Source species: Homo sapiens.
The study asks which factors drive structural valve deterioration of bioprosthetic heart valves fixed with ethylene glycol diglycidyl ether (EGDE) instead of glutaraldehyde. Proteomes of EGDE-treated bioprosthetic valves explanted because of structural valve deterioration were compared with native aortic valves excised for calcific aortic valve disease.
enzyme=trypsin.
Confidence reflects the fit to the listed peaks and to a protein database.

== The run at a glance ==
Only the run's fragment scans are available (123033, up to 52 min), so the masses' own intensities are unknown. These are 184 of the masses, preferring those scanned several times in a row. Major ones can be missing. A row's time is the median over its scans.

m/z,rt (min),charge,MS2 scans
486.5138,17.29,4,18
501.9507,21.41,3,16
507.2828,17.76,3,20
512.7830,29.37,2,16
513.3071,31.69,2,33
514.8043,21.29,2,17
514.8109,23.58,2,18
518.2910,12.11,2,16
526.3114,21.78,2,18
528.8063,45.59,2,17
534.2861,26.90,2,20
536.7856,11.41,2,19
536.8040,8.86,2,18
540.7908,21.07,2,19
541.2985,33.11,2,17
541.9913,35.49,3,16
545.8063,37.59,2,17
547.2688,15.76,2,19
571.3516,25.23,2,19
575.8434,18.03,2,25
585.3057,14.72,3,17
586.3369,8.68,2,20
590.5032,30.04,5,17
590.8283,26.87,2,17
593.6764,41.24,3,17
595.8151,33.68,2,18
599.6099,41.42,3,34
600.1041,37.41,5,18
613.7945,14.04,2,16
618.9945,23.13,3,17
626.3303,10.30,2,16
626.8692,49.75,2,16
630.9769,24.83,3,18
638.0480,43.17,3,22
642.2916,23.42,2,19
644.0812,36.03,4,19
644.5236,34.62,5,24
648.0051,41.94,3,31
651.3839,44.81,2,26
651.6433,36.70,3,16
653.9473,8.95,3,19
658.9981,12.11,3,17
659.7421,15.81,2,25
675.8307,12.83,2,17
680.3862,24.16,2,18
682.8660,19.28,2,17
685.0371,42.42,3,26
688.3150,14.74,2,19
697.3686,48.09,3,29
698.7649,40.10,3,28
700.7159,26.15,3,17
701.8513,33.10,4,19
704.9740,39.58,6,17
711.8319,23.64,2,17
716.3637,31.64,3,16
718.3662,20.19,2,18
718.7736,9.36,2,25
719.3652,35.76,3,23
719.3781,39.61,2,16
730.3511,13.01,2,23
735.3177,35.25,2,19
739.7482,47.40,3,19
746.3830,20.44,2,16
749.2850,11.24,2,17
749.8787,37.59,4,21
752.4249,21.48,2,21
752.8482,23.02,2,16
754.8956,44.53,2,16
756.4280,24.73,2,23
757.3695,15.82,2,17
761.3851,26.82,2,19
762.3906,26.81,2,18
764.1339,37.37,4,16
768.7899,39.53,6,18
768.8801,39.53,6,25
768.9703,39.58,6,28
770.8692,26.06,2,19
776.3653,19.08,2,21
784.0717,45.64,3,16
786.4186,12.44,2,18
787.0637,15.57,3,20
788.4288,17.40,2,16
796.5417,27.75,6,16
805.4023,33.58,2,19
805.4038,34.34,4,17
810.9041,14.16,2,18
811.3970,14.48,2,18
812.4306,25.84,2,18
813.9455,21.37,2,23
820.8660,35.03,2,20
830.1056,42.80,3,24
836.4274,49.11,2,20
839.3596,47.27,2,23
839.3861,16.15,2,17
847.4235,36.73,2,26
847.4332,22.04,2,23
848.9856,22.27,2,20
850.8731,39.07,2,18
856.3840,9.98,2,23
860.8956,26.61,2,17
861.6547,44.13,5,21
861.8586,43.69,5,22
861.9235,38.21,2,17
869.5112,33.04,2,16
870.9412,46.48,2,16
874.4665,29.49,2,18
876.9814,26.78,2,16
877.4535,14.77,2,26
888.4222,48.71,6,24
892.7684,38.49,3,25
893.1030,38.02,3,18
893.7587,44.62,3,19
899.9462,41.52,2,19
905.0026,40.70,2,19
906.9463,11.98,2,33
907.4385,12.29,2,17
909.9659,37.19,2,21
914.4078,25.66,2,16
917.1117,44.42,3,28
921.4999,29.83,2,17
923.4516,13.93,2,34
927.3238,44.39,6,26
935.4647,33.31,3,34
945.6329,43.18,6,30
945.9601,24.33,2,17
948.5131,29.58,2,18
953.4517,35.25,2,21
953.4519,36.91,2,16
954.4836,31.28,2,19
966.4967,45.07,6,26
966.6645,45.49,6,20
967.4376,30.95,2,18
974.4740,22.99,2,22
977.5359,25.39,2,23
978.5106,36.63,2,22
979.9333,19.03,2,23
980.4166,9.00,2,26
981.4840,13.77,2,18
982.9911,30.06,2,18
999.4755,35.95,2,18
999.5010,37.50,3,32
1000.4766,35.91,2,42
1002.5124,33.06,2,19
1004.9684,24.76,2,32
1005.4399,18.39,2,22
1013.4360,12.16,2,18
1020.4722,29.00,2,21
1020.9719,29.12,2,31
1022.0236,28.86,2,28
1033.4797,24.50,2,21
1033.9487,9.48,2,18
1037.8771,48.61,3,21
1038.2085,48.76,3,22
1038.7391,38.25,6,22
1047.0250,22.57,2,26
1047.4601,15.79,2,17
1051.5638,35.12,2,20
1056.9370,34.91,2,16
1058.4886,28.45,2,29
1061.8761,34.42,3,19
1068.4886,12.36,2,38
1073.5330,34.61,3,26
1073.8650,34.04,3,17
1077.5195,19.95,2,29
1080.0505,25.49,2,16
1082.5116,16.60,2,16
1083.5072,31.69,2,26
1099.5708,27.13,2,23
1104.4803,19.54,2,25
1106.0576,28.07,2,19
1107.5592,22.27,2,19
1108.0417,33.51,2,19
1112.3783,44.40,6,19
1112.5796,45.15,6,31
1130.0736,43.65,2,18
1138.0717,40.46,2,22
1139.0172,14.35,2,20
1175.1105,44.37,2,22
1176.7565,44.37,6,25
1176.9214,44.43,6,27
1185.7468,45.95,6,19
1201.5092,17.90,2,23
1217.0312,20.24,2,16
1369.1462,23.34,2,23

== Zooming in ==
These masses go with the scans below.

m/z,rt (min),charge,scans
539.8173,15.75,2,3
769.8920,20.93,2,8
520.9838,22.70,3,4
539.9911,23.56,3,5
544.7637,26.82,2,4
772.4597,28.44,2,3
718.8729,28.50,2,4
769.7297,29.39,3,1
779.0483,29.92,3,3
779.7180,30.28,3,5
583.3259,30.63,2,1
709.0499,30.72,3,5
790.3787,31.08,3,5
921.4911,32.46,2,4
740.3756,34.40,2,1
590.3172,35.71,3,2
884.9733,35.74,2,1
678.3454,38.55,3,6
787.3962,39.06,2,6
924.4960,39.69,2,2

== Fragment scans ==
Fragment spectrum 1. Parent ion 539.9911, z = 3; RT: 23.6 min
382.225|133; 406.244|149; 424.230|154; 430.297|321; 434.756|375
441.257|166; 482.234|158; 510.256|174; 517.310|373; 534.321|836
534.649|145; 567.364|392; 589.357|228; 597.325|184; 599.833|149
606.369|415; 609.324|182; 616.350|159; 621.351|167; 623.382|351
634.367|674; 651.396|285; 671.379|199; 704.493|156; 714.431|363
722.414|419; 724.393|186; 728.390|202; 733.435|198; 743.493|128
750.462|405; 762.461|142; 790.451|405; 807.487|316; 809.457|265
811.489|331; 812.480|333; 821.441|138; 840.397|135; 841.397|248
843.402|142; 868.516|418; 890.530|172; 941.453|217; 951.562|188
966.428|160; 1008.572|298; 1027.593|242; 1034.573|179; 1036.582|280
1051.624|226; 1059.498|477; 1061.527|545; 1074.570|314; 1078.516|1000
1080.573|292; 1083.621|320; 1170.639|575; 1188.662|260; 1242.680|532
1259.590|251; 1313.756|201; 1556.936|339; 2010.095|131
Top hit: [+57.0215]-QVRPIVGPFHAVLK
P(correct): 0.40
Peak labels: 534.321 -> parent-NH3³⁺, 634.367 -> b5-NH3, 1170.639 -> b10-H2O, 1242.680 -> b11-NH3, 868.516 -> y8, 750.462 -> b6, 790.451 -> b7-NH3, 567.364 -> y5, 434.756 -> y8²⁺, 517.310 -> b9-H2O²⁺, 714.431 -> y6, 811.489 -> y7, 430.297 -> y4, 807.487 -> b7, 651.396 -> b5, 1188.662 -> b10, 589.357 -> y11²⁺, 1051.624 -> b9, 671.379 -> b12-NH3²⁺, 733.435 -> b6-NH3, 1034.573 -> b9-NH3, 621.351 -> b11-H2O²⁺, 441.257 -> b3, 424.230 -> b3-NH3, 406.244 -> y7²⁺

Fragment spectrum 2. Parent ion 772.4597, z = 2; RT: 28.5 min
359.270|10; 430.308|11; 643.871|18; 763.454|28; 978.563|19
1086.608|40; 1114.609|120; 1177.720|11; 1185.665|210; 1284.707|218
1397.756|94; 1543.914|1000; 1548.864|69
Top hit: [-17.0265]-QVRPIVGPFHAVLK
P(correct): 0.90
Peak labels: 1284.707 -> b12, 1185.665 -> b11, 1114.609 -> b10, 763.454 -> parent-H2O²⁺, 1177.720 -> y11, 430.308 -> y4, 359.270 -> y3

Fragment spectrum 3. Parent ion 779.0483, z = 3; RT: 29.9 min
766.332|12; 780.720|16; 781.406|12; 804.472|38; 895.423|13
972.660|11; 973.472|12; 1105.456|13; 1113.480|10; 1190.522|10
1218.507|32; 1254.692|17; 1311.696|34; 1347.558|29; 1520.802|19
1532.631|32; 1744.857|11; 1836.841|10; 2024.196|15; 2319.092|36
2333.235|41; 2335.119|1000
Top hit: KGDT[-18.0106]FSC[+57.0215]M[+15.9949]VGHEALPLAFTQK
P(correct): 0.15
Could also be: KGDTFS[-18.0106]C[+57.0215]M[+15.9949]VGHEALPLAFTQK (0.10); KGD[-18.0106]TFSC[+57.0215]M[+15.9949]VGHEALPLAFTQK (0.10)
The doubt is over which residue is modified.
Peak labels (top candidate): 2335.119 -> parent, 804.472 -> y7, 1311.696 -> y12, 1218.507 -> b11, 1347.558 -> b12, 1254.692 -> y11, 766.332 -> b14²⁺

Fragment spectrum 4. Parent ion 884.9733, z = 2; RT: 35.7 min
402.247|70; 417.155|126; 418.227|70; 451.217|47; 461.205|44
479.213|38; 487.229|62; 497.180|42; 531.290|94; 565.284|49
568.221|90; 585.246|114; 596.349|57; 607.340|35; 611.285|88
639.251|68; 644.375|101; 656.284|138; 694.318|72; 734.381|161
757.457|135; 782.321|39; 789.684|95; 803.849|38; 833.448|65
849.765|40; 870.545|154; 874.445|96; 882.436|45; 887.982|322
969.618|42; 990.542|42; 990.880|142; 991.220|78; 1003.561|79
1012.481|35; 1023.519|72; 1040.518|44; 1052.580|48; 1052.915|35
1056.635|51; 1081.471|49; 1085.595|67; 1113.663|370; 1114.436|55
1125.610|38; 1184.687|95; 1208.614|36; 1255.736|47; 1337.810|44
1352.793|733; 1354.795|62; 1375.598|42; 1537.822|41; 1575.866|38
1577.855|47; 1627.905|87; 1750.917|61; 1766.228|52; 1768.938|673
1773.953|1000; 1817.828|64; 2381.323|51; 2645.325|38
Top hit: AC[+57.0215]ANPAAGSVILLENLR
P(correct): 0.99
Peak labels: 1352.793 -> y13, 1768.938 -> parent, 1113.663 -> y10, 870.545 -> y7, 656.284 -> b7, 757.457 -> y6, 417.155 -> b4, 585.246 -> b6, 644.375 -> y5, 1184.687 -> y11, 531.290 -> y4, 568.221 -> b6-NH3, 402.247 -> y3, 639.251 -> b7-NH3, 1056.635 -> y9, 1255.736 -> y12, 497.180 -> b5-NH3, 969.618 -> y8, 782.321 -> b9-H2O, 1012.481 -> b11

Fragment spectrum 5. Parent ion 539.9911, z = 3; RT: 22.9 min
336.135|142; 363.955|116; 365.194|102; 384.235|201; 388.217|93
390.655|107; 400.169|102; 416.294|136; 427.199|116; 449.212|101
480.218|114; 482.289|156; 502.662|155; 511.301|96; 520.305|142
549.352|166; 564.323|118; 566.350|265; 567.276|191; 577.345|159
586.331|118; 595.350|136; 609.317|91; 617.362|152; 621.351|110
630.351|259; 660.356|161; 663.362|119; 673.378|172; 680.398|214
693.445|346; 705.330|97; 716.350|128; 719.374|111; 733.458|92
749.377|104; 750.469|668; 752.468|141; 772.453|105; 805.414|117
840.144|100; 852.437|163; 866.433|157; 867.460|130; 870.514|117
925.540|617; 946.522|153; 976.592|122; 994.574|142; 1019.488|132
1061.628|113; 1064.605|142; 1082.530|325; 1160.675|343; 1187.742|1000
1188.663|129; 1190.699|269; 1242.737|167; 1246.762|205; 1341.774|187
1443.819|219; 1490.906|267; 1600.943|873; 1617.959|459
Top hit: QVRPIVGPFH[+57.0215]AVLK
P(correct): 0.35
Peak labels: 750.469 -> b7, 925.540 -> y8, 1617.959 -> parent, 693.445 -> b6, 1160.675 -> a10, 630.351 -> b11²⁺, 384.235 -> b3, 577.345 -> b5-NH3, 994.574 -> b9, 1188.663 -> b10, 976.592 -> b9-H2O, 586.331 -> b10-NH3²⁺, 621.351 -> b11-H2O²⁺, 365.194 -> H[+57.0215]AV internal, 609.317 -> PFH[+57.0215]AV internal

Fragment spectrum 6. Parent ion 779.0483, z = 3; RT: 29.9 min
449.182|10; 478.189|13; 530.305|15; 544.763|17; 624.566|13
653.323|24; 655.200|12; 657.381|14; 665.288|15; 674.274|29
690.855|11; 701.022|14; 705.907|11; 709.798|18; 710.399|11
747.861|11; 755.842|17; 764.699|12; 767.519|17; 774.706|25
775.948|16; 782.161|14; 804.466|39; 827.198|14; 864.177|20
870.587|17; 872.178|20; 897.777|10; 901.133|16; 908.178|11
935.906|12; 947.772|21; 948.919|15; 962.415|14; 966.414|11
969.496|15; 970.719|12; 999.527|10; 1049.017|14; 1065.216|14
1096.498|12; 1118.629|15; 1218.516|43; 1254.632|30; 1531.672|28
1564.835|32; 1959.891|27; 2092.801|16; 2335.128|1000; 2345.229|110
Top hit: KGDT[-18.0106]FSC[+57.0215]M[+15.9949]VGHEALPLAFTQK
P(correct): 0.15
Could also be: KGDTFS[-18.0106]C[+57.0215]M[+15.9949]VGHEALPLAFTQK (0.10); KGD[-18.0106]TFSC[+57.0215]M[+15.9949]VGHEALPLAFTQK (0.10)
The doubt is over which residue is modified.
Peak labels (top candidate): 2335.128 -> parent, 1218.516 -> b11, 804.466 -> y7, 674.274 -> b12²⁺, 1531.672 -> b14, 1959.891 -> b18, 709.798 -> b13²⁺

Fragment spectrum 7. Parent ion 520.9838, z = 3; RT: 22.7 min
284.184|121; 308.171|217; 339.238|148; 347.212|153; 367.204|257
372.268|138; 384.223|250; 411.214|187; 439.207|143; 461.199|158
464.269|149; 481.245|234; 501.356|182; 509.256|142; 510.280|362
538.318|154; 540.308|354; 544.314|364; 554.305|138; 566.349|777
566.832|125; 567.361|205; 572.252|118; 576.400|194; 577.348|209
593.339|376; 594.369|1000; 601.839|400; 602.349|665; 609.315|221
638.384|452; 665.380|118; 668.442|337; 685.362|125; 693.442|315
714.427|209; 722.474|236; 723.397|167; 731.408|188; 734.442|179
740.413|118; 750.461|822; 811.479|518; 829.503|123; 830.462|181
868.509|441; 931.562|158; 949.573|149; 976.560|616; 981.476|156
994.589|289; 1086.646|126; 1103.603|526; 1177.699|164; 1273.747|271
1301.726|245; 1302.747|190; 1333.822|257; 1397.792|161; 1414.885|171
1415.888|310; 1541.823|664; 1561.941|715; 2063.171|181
Top hit: QVRPIVGPFHAVLK
P(correct): 0.99
Peak labels: 594.369 -> b5, 750.461 -> b7, 976.560 -> b9-H2O, 811.479 -> y7, 868.509 -> y8, 601.839 -> b11²⁺, 593.339 -> b11-NH3²⁺, 693.442 -> b6, 994.589 -> b9, 1273.747 -> a12, 1333.822 -> y12, 367.204 -> b3-NH3, 1301.726 -> b12, 308.171 -> HAV internal, 577.348 -> b5-NH3, 714.427 -> y6, 567.361 -> y5, 1177.699 -> y11, 1397.792 -> b13-NH3, 464.269 -> b4-NH3, 439.207 -> GPFH internal, 829.503 -> b8-H2O, 284.184 -> y5²⁺, 665.380 -> PFHAVL internal

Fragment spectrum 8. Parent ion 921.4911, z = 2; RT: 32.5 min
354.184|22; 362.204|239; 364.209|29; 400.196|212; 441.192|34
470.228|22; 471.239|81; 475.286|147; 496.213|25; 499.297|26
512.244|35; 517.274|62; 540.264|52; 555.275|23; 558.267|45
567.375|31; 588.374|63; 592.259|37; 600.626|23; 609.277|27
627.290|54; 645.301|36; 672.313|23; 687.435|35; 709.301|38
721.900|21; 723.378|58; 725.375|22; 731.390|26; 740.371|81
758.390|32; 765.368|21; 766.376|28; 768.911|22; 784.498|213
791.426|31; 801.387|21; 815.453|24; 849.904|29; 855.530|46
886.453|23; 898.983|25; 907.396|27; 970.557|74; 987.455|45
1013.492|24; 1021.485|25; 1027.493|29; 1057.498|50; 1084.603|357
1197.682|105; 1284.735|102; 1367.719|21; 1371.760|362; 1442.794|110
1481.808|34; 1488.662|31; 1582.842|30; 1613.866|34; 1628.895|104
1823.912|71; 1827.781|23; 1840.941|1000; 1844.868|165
Top hit: VNWASSINDAPVLISQK
P(correct): 0.99
Peak labels: 1371.760 -> y13, 1084.603 -> y10, 362.204 -> y3, 784.498 -> y7, 400.196 -> b3, 475.286 -> y4, 1442.794 -> y14, 1197.682 -> y11, 1628.895 -> y15, 1284.735 -> y12, 471.239 -> b4, 740.371 -> b7-H2O, 970.557 -> y9, 588.374 -> y5, 627.290 -> b6-H2O, 540.264 -> b5-H2O, 855.530 -> y8, 987.455 -> b9, 558.267 -> b5, 645.301 -> b6, 687.435 -> y6, 758.390 -> b7, 1367.719 -> b13, 721.900 -> y14²⁺

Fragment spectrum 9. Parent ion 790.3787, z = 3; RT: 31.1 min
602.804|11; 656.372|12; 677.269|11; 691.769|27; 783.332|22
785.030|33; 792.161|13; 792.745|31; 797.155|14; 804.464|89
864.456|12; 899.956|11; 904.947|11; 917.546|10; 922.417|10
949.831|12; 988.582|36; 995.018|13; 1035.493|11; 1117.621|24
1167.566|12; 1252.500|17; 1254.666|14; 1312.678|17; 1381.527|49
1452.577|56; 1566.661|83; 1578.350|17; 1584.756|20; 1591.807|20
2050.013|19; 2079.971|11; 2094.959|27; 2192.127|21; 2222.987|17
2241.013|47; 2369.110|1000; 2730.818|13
Top hit: KGDTFSC[+57.0215]M[+31.9898]VGHEALPLAFTQK
P(correct): 0.35
Peak labels: 2369.110 -> parent, 804.464 -> y7, 1452.577 -> b13, 1381.527 -> b12, 2241.013 -> y20, 988.582 -> y9, 2094.959 -> b19, 1117.621 -> y10, 783.332 -> b14²⁺, 1252.500 -> b11, 2222.987 -> b20, 1254.666 -> y11, 917.546 -> y8

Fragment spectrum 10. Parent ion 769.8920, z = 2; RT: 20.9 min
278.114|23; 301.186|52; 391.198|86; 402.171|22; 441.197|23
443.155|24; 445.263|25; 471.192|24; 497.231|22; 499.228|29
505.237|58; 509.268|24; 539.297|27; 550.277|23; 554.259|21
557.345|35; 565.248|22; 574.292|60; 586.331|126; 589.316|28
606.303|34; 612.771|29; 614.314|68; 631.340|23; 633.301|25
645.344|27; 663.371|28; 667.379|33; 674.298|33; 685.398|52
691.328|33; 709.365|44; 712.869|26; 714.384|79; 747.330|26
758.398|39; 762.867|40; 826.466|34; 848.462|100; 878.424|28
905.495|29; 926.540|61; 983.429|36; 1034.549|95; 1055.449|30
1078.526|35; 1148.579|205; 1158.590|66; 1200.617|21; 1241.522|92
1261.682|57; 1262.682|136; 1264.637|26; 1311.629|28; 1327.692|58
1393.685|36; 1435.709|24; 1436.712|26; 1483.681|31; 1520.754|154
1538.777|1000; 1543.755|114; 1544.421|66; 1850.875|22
Top hit: NYLNWYQQKPGK
P(correct): 0.99
Peak labels: 1538.777 -> parent, 1148.579 -> y9, 848.462 -> y7, 1034.549 -> y8, 391.198 -> b3, 505.237 -> b4, 1261.682 -> y10, 685.398 -> y6, 301.186 -> y3, 557.345 -> y5, 674.298 -> b5-NH3, 691.328 -> b5, 712.869 -> y11²⁺, 509.268 -> y8-NH3²⁺, 278.114 -> b2, 631.340 -> y10²⁺

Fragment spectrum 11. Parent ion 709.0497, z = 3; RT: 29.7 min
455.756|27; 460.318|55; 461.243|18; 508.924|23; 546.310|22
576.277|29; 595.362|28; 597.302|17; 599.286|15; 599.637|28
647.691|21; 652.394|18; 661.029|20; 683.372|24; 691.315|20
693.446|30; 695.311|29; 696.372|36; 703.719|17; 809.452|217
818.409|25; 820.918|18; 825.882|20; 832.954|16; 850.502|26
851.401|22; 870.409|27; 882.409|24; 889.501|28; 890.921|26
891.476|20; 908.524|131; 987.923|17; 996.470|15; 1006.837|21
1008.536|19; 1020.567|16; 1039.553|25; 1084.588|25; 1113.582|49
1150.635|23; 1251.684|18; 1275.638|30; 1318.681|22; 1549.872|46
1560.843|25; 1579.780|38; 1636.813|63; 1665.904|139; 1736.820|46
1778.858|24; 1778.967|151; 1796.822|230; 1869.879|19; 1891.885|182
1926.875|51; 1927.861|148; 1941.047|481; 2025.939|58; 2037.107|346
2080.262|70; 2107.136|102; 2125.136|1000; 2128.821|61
Top hit: SPYIDK[+57.0215]ITHYNYLILSK
P(correct): 0.70
Peak labels: 2125.136 -> parent, 1941.047 -> y15, 460.318 -> y4, 1549.872 -> y12, 1275.638 -> b10, 576.277 -> b5, 889.501 -> y14²⁺, 850.502 -> y7, 1150.635 -> y9, 647.691 -> y15³⁺, 1251.684 -> y10, 461.243 -> b4, 832.954 -> y13²⁺

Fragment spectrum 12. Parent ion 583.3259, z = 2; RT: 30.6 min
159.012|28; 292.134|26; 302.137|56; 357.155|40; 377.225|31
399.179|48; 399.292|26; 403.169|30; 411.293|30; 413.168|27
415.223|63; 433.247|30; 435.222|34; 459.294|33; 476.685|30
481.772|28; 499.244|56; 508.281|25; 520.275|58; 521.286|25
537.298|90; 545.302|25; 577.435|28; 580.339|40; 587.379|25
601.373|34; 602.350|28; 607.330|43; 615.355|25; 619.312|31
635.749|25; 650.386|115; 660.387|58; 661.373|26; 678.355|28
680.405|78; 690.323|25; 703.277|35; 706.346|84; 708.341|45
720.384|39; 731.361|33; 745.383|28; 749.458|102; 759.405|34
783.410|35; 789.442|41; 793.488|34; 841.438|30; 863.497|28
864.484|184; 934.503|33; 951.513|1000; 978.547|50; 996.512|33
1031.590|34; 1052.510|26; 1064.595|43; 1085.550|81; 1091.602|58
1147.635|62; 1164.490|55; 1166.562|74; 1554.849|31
Top hit: TLSDVLQYVK
P(correct): 0.99
Peak labels: 951.513 -> y8, 864.484 -> y7, 650.386 -> y5, 749.458 -> y6, 537.298 -> y4, 520.275 -> y4-NH3, 1064.595 -> y9

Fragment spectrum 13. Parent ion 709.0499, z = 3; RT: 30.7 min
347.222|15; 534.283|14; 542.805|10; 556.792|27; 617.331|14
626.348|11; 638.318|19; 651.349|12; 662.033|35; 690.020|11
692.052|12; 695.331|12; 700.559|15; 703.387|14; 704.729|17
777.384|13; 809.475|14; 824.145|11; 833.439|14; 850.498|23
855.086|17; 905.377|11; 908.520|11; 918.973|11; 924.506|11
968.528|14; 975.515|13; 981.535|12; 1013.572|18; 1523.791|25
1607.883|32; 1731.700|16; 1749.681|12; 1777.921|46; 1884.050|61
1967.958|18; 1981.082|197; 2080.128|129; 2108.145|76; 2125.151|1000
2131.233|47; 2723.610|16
Top hit: [+57.0215]-SPYIDKITHYNYLILSK
P(correct): 0.80
Peak labels: 1981.082 -> y16, 1884.050 -> y15, 1607.883 -> y13, 556.792 -> b9²⁺, 850.498 -> y7, 638.318 -> b10²⁺, 1013.572 -> y8, 347.222 -> y3, 703.387 -> parent-NH3³⁺, 617.331 -> y10-H2O²⁺, 975.515 -> b8, 695.331 -> b11²⁺, 626.348 -> y10²⁺

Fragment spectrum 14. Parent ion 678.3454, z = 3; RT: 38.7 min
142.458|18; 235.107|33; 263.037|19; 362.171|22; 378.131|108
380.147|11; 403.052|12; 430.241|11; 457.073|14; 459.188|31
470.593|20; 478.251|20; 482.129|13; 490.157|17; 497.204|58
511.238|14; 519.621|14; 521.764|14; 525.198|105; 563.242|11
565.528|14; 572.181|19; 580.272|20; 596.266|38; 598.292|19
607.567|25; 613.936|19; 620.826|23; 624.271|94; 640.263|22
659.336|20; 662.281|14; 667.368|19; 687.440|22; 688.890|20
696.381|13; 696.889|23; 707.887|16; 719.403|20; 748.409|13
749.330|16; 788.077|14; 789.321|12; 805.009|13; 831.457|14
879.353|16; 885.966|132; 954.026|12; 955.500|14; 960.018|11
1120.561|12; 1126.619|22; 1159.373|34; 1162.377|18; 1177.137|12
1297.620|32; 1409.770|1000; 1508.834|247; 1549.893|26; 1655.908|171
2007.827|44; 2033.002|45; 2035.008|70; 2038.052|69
Top hit: DFDFVPPVVRW[+15.9949]LNEQR
P(correct): 0.20
Could also be: DFDFVP[+15.9949]PVVRWLNEQR (0.10); DFDFVPP[+15.9949]VVRWLNEQR (0.10)
The doubt is over which residue is modified.
Peak labels (top candidate): 1409.770 -> y11, 1508.834 -> y12, 1655.908 -> y13, 885.966 -> y14²⁺, 378.131 -> b3, 525.198 -> b4, 624.271 -> b5, 497.204 -> a4, 235.107 -> a2, 362.171 -> DFV internal, 696.381 -> y11-H2O²⁺

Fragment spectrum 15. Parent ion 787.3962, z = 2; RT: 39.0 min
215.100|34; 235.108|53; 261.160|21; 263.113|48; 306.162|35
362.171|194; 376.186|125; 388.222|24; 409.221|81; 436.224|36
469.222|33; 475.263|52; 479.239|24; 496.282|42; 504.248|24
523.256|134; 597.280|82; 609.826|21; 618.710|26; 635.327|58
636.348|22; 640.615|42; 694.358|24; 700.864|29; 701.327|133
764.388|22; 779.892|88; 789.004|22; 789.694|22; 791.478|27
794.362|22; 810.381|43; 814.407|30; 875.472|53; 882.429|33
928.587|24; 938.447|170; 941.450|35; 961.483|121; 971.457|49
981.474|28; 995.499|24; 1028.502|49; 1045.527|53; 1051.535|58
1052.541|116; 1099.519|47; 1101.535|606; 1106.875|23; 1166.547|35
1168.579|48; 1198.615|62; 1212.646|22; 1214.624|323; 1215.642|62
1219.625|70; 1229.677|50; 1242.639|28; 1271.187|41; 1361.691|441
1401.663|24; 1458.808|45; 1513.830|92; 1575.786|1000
Top hit: DFLFLGANVQYMR
P(correct): 0.99
Peak labels: 938.447 -> y8, 523.256 -> b4, 376.186 -> b3, 597.280 -> y4, 1198.615 -> y10, 1051.535 -> y9, 235.108 -> a2, 810.381 -> y6, 306.162 -> y2, 469.222 -> y3, 636.348 -> b5, 764.388 -> b7

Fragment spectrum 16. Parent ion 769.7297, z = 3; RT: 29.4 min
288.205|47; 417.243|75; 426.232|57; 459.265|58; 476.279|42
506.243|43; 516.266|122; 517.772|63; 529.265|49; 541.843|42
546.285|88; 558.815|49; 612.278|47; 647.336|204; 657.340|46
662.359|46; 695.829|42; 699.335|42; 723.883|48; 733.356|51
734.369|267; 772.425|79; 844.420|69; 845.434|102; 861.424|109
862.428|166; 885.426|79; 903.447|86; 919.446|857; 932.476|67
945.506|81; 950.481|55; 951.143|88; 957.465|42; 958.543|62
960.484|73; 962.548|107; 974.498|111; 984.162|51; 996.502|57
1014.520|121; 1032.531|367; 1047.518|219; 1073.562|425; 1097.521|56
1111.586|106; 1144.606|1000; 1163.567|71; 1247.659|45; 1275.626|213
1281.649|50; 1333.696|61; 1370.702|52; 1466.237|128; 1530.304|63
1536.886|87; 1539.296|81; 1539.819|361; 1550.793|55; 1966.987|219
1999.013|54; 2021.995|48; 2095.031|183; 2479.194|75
Top hit: LVQYRGEVQAMLGQSTEELR
P(correct): 0.99
Peak labels: 1144.606 -> b10, 919.446 -> y8, 1073.562 -> b9, 1032.531 -> y9, 734.369 -> y6, 1966.987 -> y17, 1275.626 -> b11, 647.336 -> y5, 2095.031 -> y18, 862.428 -> y7, 1014.520 -> y9-H2O, 546.285 -> y4, 945.506 -> b8, 417.243 -> y3, 1163.567 -> y10, 844.420 -> y7-H2O, 1370.702 -> b12-H2O, 529.265 -> y4-NH3, 288.205 -> y2, 1247.659 -> a11

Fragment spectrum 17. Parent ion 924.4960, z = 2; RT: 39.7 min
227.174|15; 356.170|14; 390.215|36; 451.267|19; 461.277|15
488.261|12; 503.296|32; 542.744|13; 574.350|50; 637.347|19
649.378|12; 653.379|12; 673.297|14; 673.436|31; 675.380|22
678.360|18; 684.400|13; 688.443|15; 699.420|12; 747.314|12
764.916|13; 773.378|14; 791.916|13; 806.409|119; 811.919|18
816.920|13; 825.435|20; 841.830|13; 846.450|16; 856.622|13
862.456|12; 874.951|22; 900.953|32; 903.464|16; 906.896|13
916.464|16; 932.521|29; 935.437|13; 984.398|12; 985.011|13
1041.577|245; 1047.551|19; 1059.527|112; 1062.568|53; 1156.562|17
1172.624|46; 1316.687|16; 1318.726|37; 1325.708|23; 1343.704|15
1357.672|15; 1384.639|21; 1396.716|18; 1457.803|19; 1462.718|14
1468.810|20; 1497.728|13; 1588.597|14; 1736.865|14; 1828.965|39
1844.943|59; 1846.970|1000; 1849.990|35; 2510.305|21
Top hit: no peptide assigned

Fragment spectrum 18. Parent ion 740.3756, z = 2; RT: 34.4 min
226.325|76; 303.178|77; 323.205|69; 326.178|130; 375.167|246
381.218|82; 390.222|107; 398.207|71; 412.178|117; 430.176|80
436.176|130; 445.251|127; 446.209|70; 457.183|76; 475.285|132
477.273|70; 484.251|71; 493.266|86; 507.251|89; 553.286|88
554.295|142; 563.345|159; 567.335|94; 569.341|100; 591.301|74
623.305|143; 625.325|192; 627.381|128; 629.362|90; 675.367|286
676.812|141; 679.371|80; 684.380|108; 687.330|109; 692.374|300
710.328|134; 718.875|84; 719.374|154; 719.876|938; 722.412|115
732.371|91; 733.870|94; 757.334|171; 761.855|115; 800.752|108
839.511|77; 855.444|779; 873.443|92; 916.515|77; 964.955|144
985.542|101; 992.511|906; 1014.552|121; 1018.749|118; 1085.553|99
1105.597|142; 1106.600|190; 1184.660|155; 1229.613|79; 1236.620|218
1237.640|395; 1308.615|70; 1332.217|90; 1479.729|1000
Top hit: [+43.0058]-SLMLHYEFLQR
P(correct): 0.80
Peak labels: 992.511 -> y7, 855.444 -> y6, 692.374 -> y5, 675.367 -> y10²⁺, 375.167 -> b3, 1236.620 -> y9, 625.325 -> b5, 1106.600 -> y8 13C, 1105.597 -> y8, 553.286 -> y8²⁺, 430.176 -> HYE internal, 303.178 -> y2

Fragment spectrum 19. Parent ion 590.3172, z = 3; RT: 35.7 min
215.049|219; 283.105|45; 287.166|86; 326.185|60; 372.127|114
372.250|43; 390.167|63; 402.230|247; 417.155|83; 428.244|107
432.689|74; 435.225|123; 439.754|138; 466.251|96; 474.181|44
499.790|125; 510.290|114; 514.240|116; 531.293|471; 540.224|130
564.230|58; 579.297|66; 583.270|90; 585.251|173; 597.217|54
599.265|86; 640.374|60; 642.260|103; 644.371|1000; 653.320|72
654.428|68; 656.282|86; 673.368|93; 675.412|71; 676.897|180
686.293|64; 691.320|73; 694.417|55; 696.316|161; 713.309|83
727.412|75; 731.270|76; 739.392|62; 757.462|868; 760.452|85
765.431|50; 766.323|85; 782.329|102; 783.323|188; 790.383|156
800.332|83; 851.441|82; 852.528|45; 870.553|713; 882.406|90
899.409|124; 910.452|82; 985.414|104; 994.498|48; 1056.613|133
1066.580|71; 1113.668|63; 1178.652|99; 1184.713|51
The same neutral mass as scan 4, at another charge and at about the same time. Shared peaks include scan 4's b6, b7, y4, y5, y6, y7, y10 and y11.
Top hit: AC[+57.0215]ANPAAGSVILLENLR
P(correct): 0.99
Peak labels: 644.371 -> y5, 757.462 -> y6, 870.553 -> y7, 531.293 -> y4, 783.323 -> b9-NH3, 676.897 -> y13²⁺, 585.251 -> b6, 899.409 -> b10, 782.329 -> b9-H2O, 656.282 -> b7, 760.452 -> y15-H2O²⁺, 800.332 -> b9, 417.155 -> b4, 713.309 -> b8, 1113.668 -> y10, 1184.713 -> y11, 994.498 -> b11-H2O, 852.528 -> y7-H2O

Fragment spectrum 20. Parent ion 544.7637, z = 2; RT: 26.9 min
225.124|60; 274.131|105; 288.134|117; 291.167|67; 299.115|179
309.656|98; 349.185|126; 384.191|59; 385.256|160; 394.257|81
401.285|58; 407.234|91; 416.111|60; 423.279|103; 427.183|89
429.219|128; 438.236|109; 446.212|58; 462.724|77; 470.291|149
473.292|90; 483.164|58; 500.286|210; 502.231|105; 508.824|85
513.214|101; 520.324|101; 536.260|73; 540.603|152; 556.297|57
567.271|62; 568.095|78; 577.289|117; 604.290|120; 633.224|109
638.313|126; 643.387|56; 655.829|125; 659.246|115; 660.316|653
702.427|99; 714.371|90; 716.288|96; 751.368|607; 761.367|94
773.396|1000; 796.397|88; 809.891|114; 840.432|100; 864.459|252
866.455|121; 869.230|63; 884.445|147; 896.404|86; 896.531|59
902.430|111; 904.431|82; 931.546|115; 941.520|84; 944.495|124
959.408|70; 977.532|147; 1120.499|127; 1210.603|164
Top hit: WELC[+57.0215]DIPR
P(correct): 0.99
Peak labels: 773.396 -> y6, 660.316 -> y5, 500.286 -> y4, 385.256 -> y3, 884.445 -> y7-H2O, 429.219 -> b3, 288.134 -> a2, 902.430 -> y7, 502.231 -> LC[+57.0215]DI internal, 896.404 -> b7-H2O, 536.260 -> parent-NH3²⁺

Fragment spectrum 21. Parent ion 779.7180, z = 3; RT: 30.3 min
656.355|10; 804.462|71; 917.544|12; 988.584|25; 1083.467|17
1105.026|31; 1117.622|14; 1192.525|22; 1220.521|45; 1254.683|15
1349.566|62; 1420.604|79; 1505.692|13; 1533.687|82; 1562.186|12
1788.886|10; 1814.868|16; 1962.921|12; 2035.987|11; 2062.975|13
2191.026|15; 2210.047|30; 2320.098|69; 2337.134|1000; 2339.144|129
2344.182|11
Top hit: KGDTFSC[+57.0215]MVGHEALPLAFTQK
P(correct): 0.99
Peak labels: 2337.134 -> parent, 1533.687 -> b14, 1420.604 -> b13, 804.462 -> y7, 1349.566 -> b12, 1220.521 -> b11, 1105.026 -> y20²⁺, 988.584 -> y9, 1192.525 -> a11, 1083.467 -> b10, 1814.868 -> b17, 1254.683 -> y11, 2191.026 -> b20, 1117.622 -> y10, 2062.975 -> b19, 1505.692 -> a14, 917.544 -> y8, 656.355 -> y12²⁺, 1788.886 -> y16

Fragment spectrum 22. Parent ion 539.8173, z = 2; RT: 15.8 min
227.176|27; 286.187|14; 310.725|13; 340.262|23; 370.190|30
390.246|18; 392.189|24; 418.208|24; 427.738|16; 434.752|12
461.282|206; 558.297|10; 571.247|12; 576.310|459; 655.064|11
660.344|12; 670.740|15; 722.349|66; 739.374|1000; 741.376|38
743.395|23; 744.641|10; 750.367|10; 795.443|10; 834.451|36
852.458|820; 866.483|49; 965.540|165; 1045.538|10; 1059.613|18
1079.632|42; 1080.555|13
Top hit: LLIYAASSLQ
P(correct): 0.55
Peak labels: 739.374 -> y7, 852.458 -> y8, 576.310 -> y6, 461.282 -> LIYA internal, 965.540 -> y9, 722.349 -> y7-NH3, 834.451 -> y8-H2O, 227.176 -> b2, 340.262 -> b3, 390.246 -> LIY internal, 558.297 -> y6-H2O

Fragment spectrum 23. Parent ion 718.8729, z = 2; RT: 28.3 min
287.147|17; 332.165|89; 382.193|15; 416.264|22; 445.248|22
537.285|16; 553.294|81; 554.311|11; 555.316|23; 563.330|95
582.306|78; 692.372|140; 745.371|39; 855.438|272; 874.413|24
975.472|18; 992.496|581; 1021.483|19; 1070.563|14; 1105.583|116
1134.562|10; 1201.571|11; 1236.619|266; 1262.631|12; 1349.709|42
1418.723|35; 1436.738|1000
Top hit: SLMLHYEFLQR
P(correct): 0.99
Peak labels: 1436.738 -> parent, 992.496 -> y7, 855.438 -> y6, 1236.619 -> y9, 692.372 -> y5, 1105.583 -> y8, 563.330 -> y4, 332.165 -> b3, 553.294 -> y8²⁺, 582.306 -> b5, 1349.709 -> y10, 745.371 -> b6, 874.413 -> b7, 445.248 -> b4, 416.264 -> y3, 1021.483 -> b8, 975.472 -> y7-NH3, 382.193 -> MLH internal, 1262.631 -> b10, 554.311 -> a5, 1134.562 -> b9

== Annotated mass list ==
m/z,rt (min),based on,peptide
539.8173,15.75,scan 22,LLIYAASSLQ (uncertain)
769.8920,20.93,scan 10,NYLNWYQQKPGK
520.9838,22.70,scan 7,QVRPIVGPFHAVLK
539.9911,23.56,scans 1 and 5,[+57.0215]-QVRPIVGPFHAVLK (only a guess)
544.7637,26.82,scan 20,WELC[+57.0215]DIPR
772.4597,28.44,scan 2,[-17.0265]-QVRPIVGPFHAVLK
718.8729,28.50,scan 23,SLMLHYEFLQR
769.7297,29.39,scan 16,LVQYRGEVQAMLGQSTEELR
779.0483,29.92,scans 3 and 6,KGDT[-18.0106]FSC[+57.0215]M[+15.9949]VGHEALPLAFTQK (only a guess)
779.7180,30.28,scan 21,KGDTFSC[+57.0215]MVGHEALPLAFTQK
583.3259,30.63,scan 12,TLSDVLQYVK
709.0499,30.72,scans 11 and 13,[+57.0215]-SPYIDKITHYNYLILSK (uncertain)
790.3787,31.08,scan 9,KGDTFSC[+57.0215]M[+31.9898]VGHEALPLAFTQK (only a guess)
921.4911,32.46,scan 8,VNWASSINDAPVLISQK
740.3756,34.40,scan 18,[+43.0058]-SLMLHYEFLQR (uncertain)
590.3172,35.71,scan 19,AC[+57.0215]ANPAAGSVILLENLR
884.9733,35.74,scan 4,AC[+57.0215]ANPAAGSVILLENLR
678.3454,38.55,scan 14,DFDFVPPVVRW[+15.9949]LNEQR (only a guess)
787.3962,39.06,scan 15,DFLFLGANVQYMR
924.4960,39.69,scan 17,unknown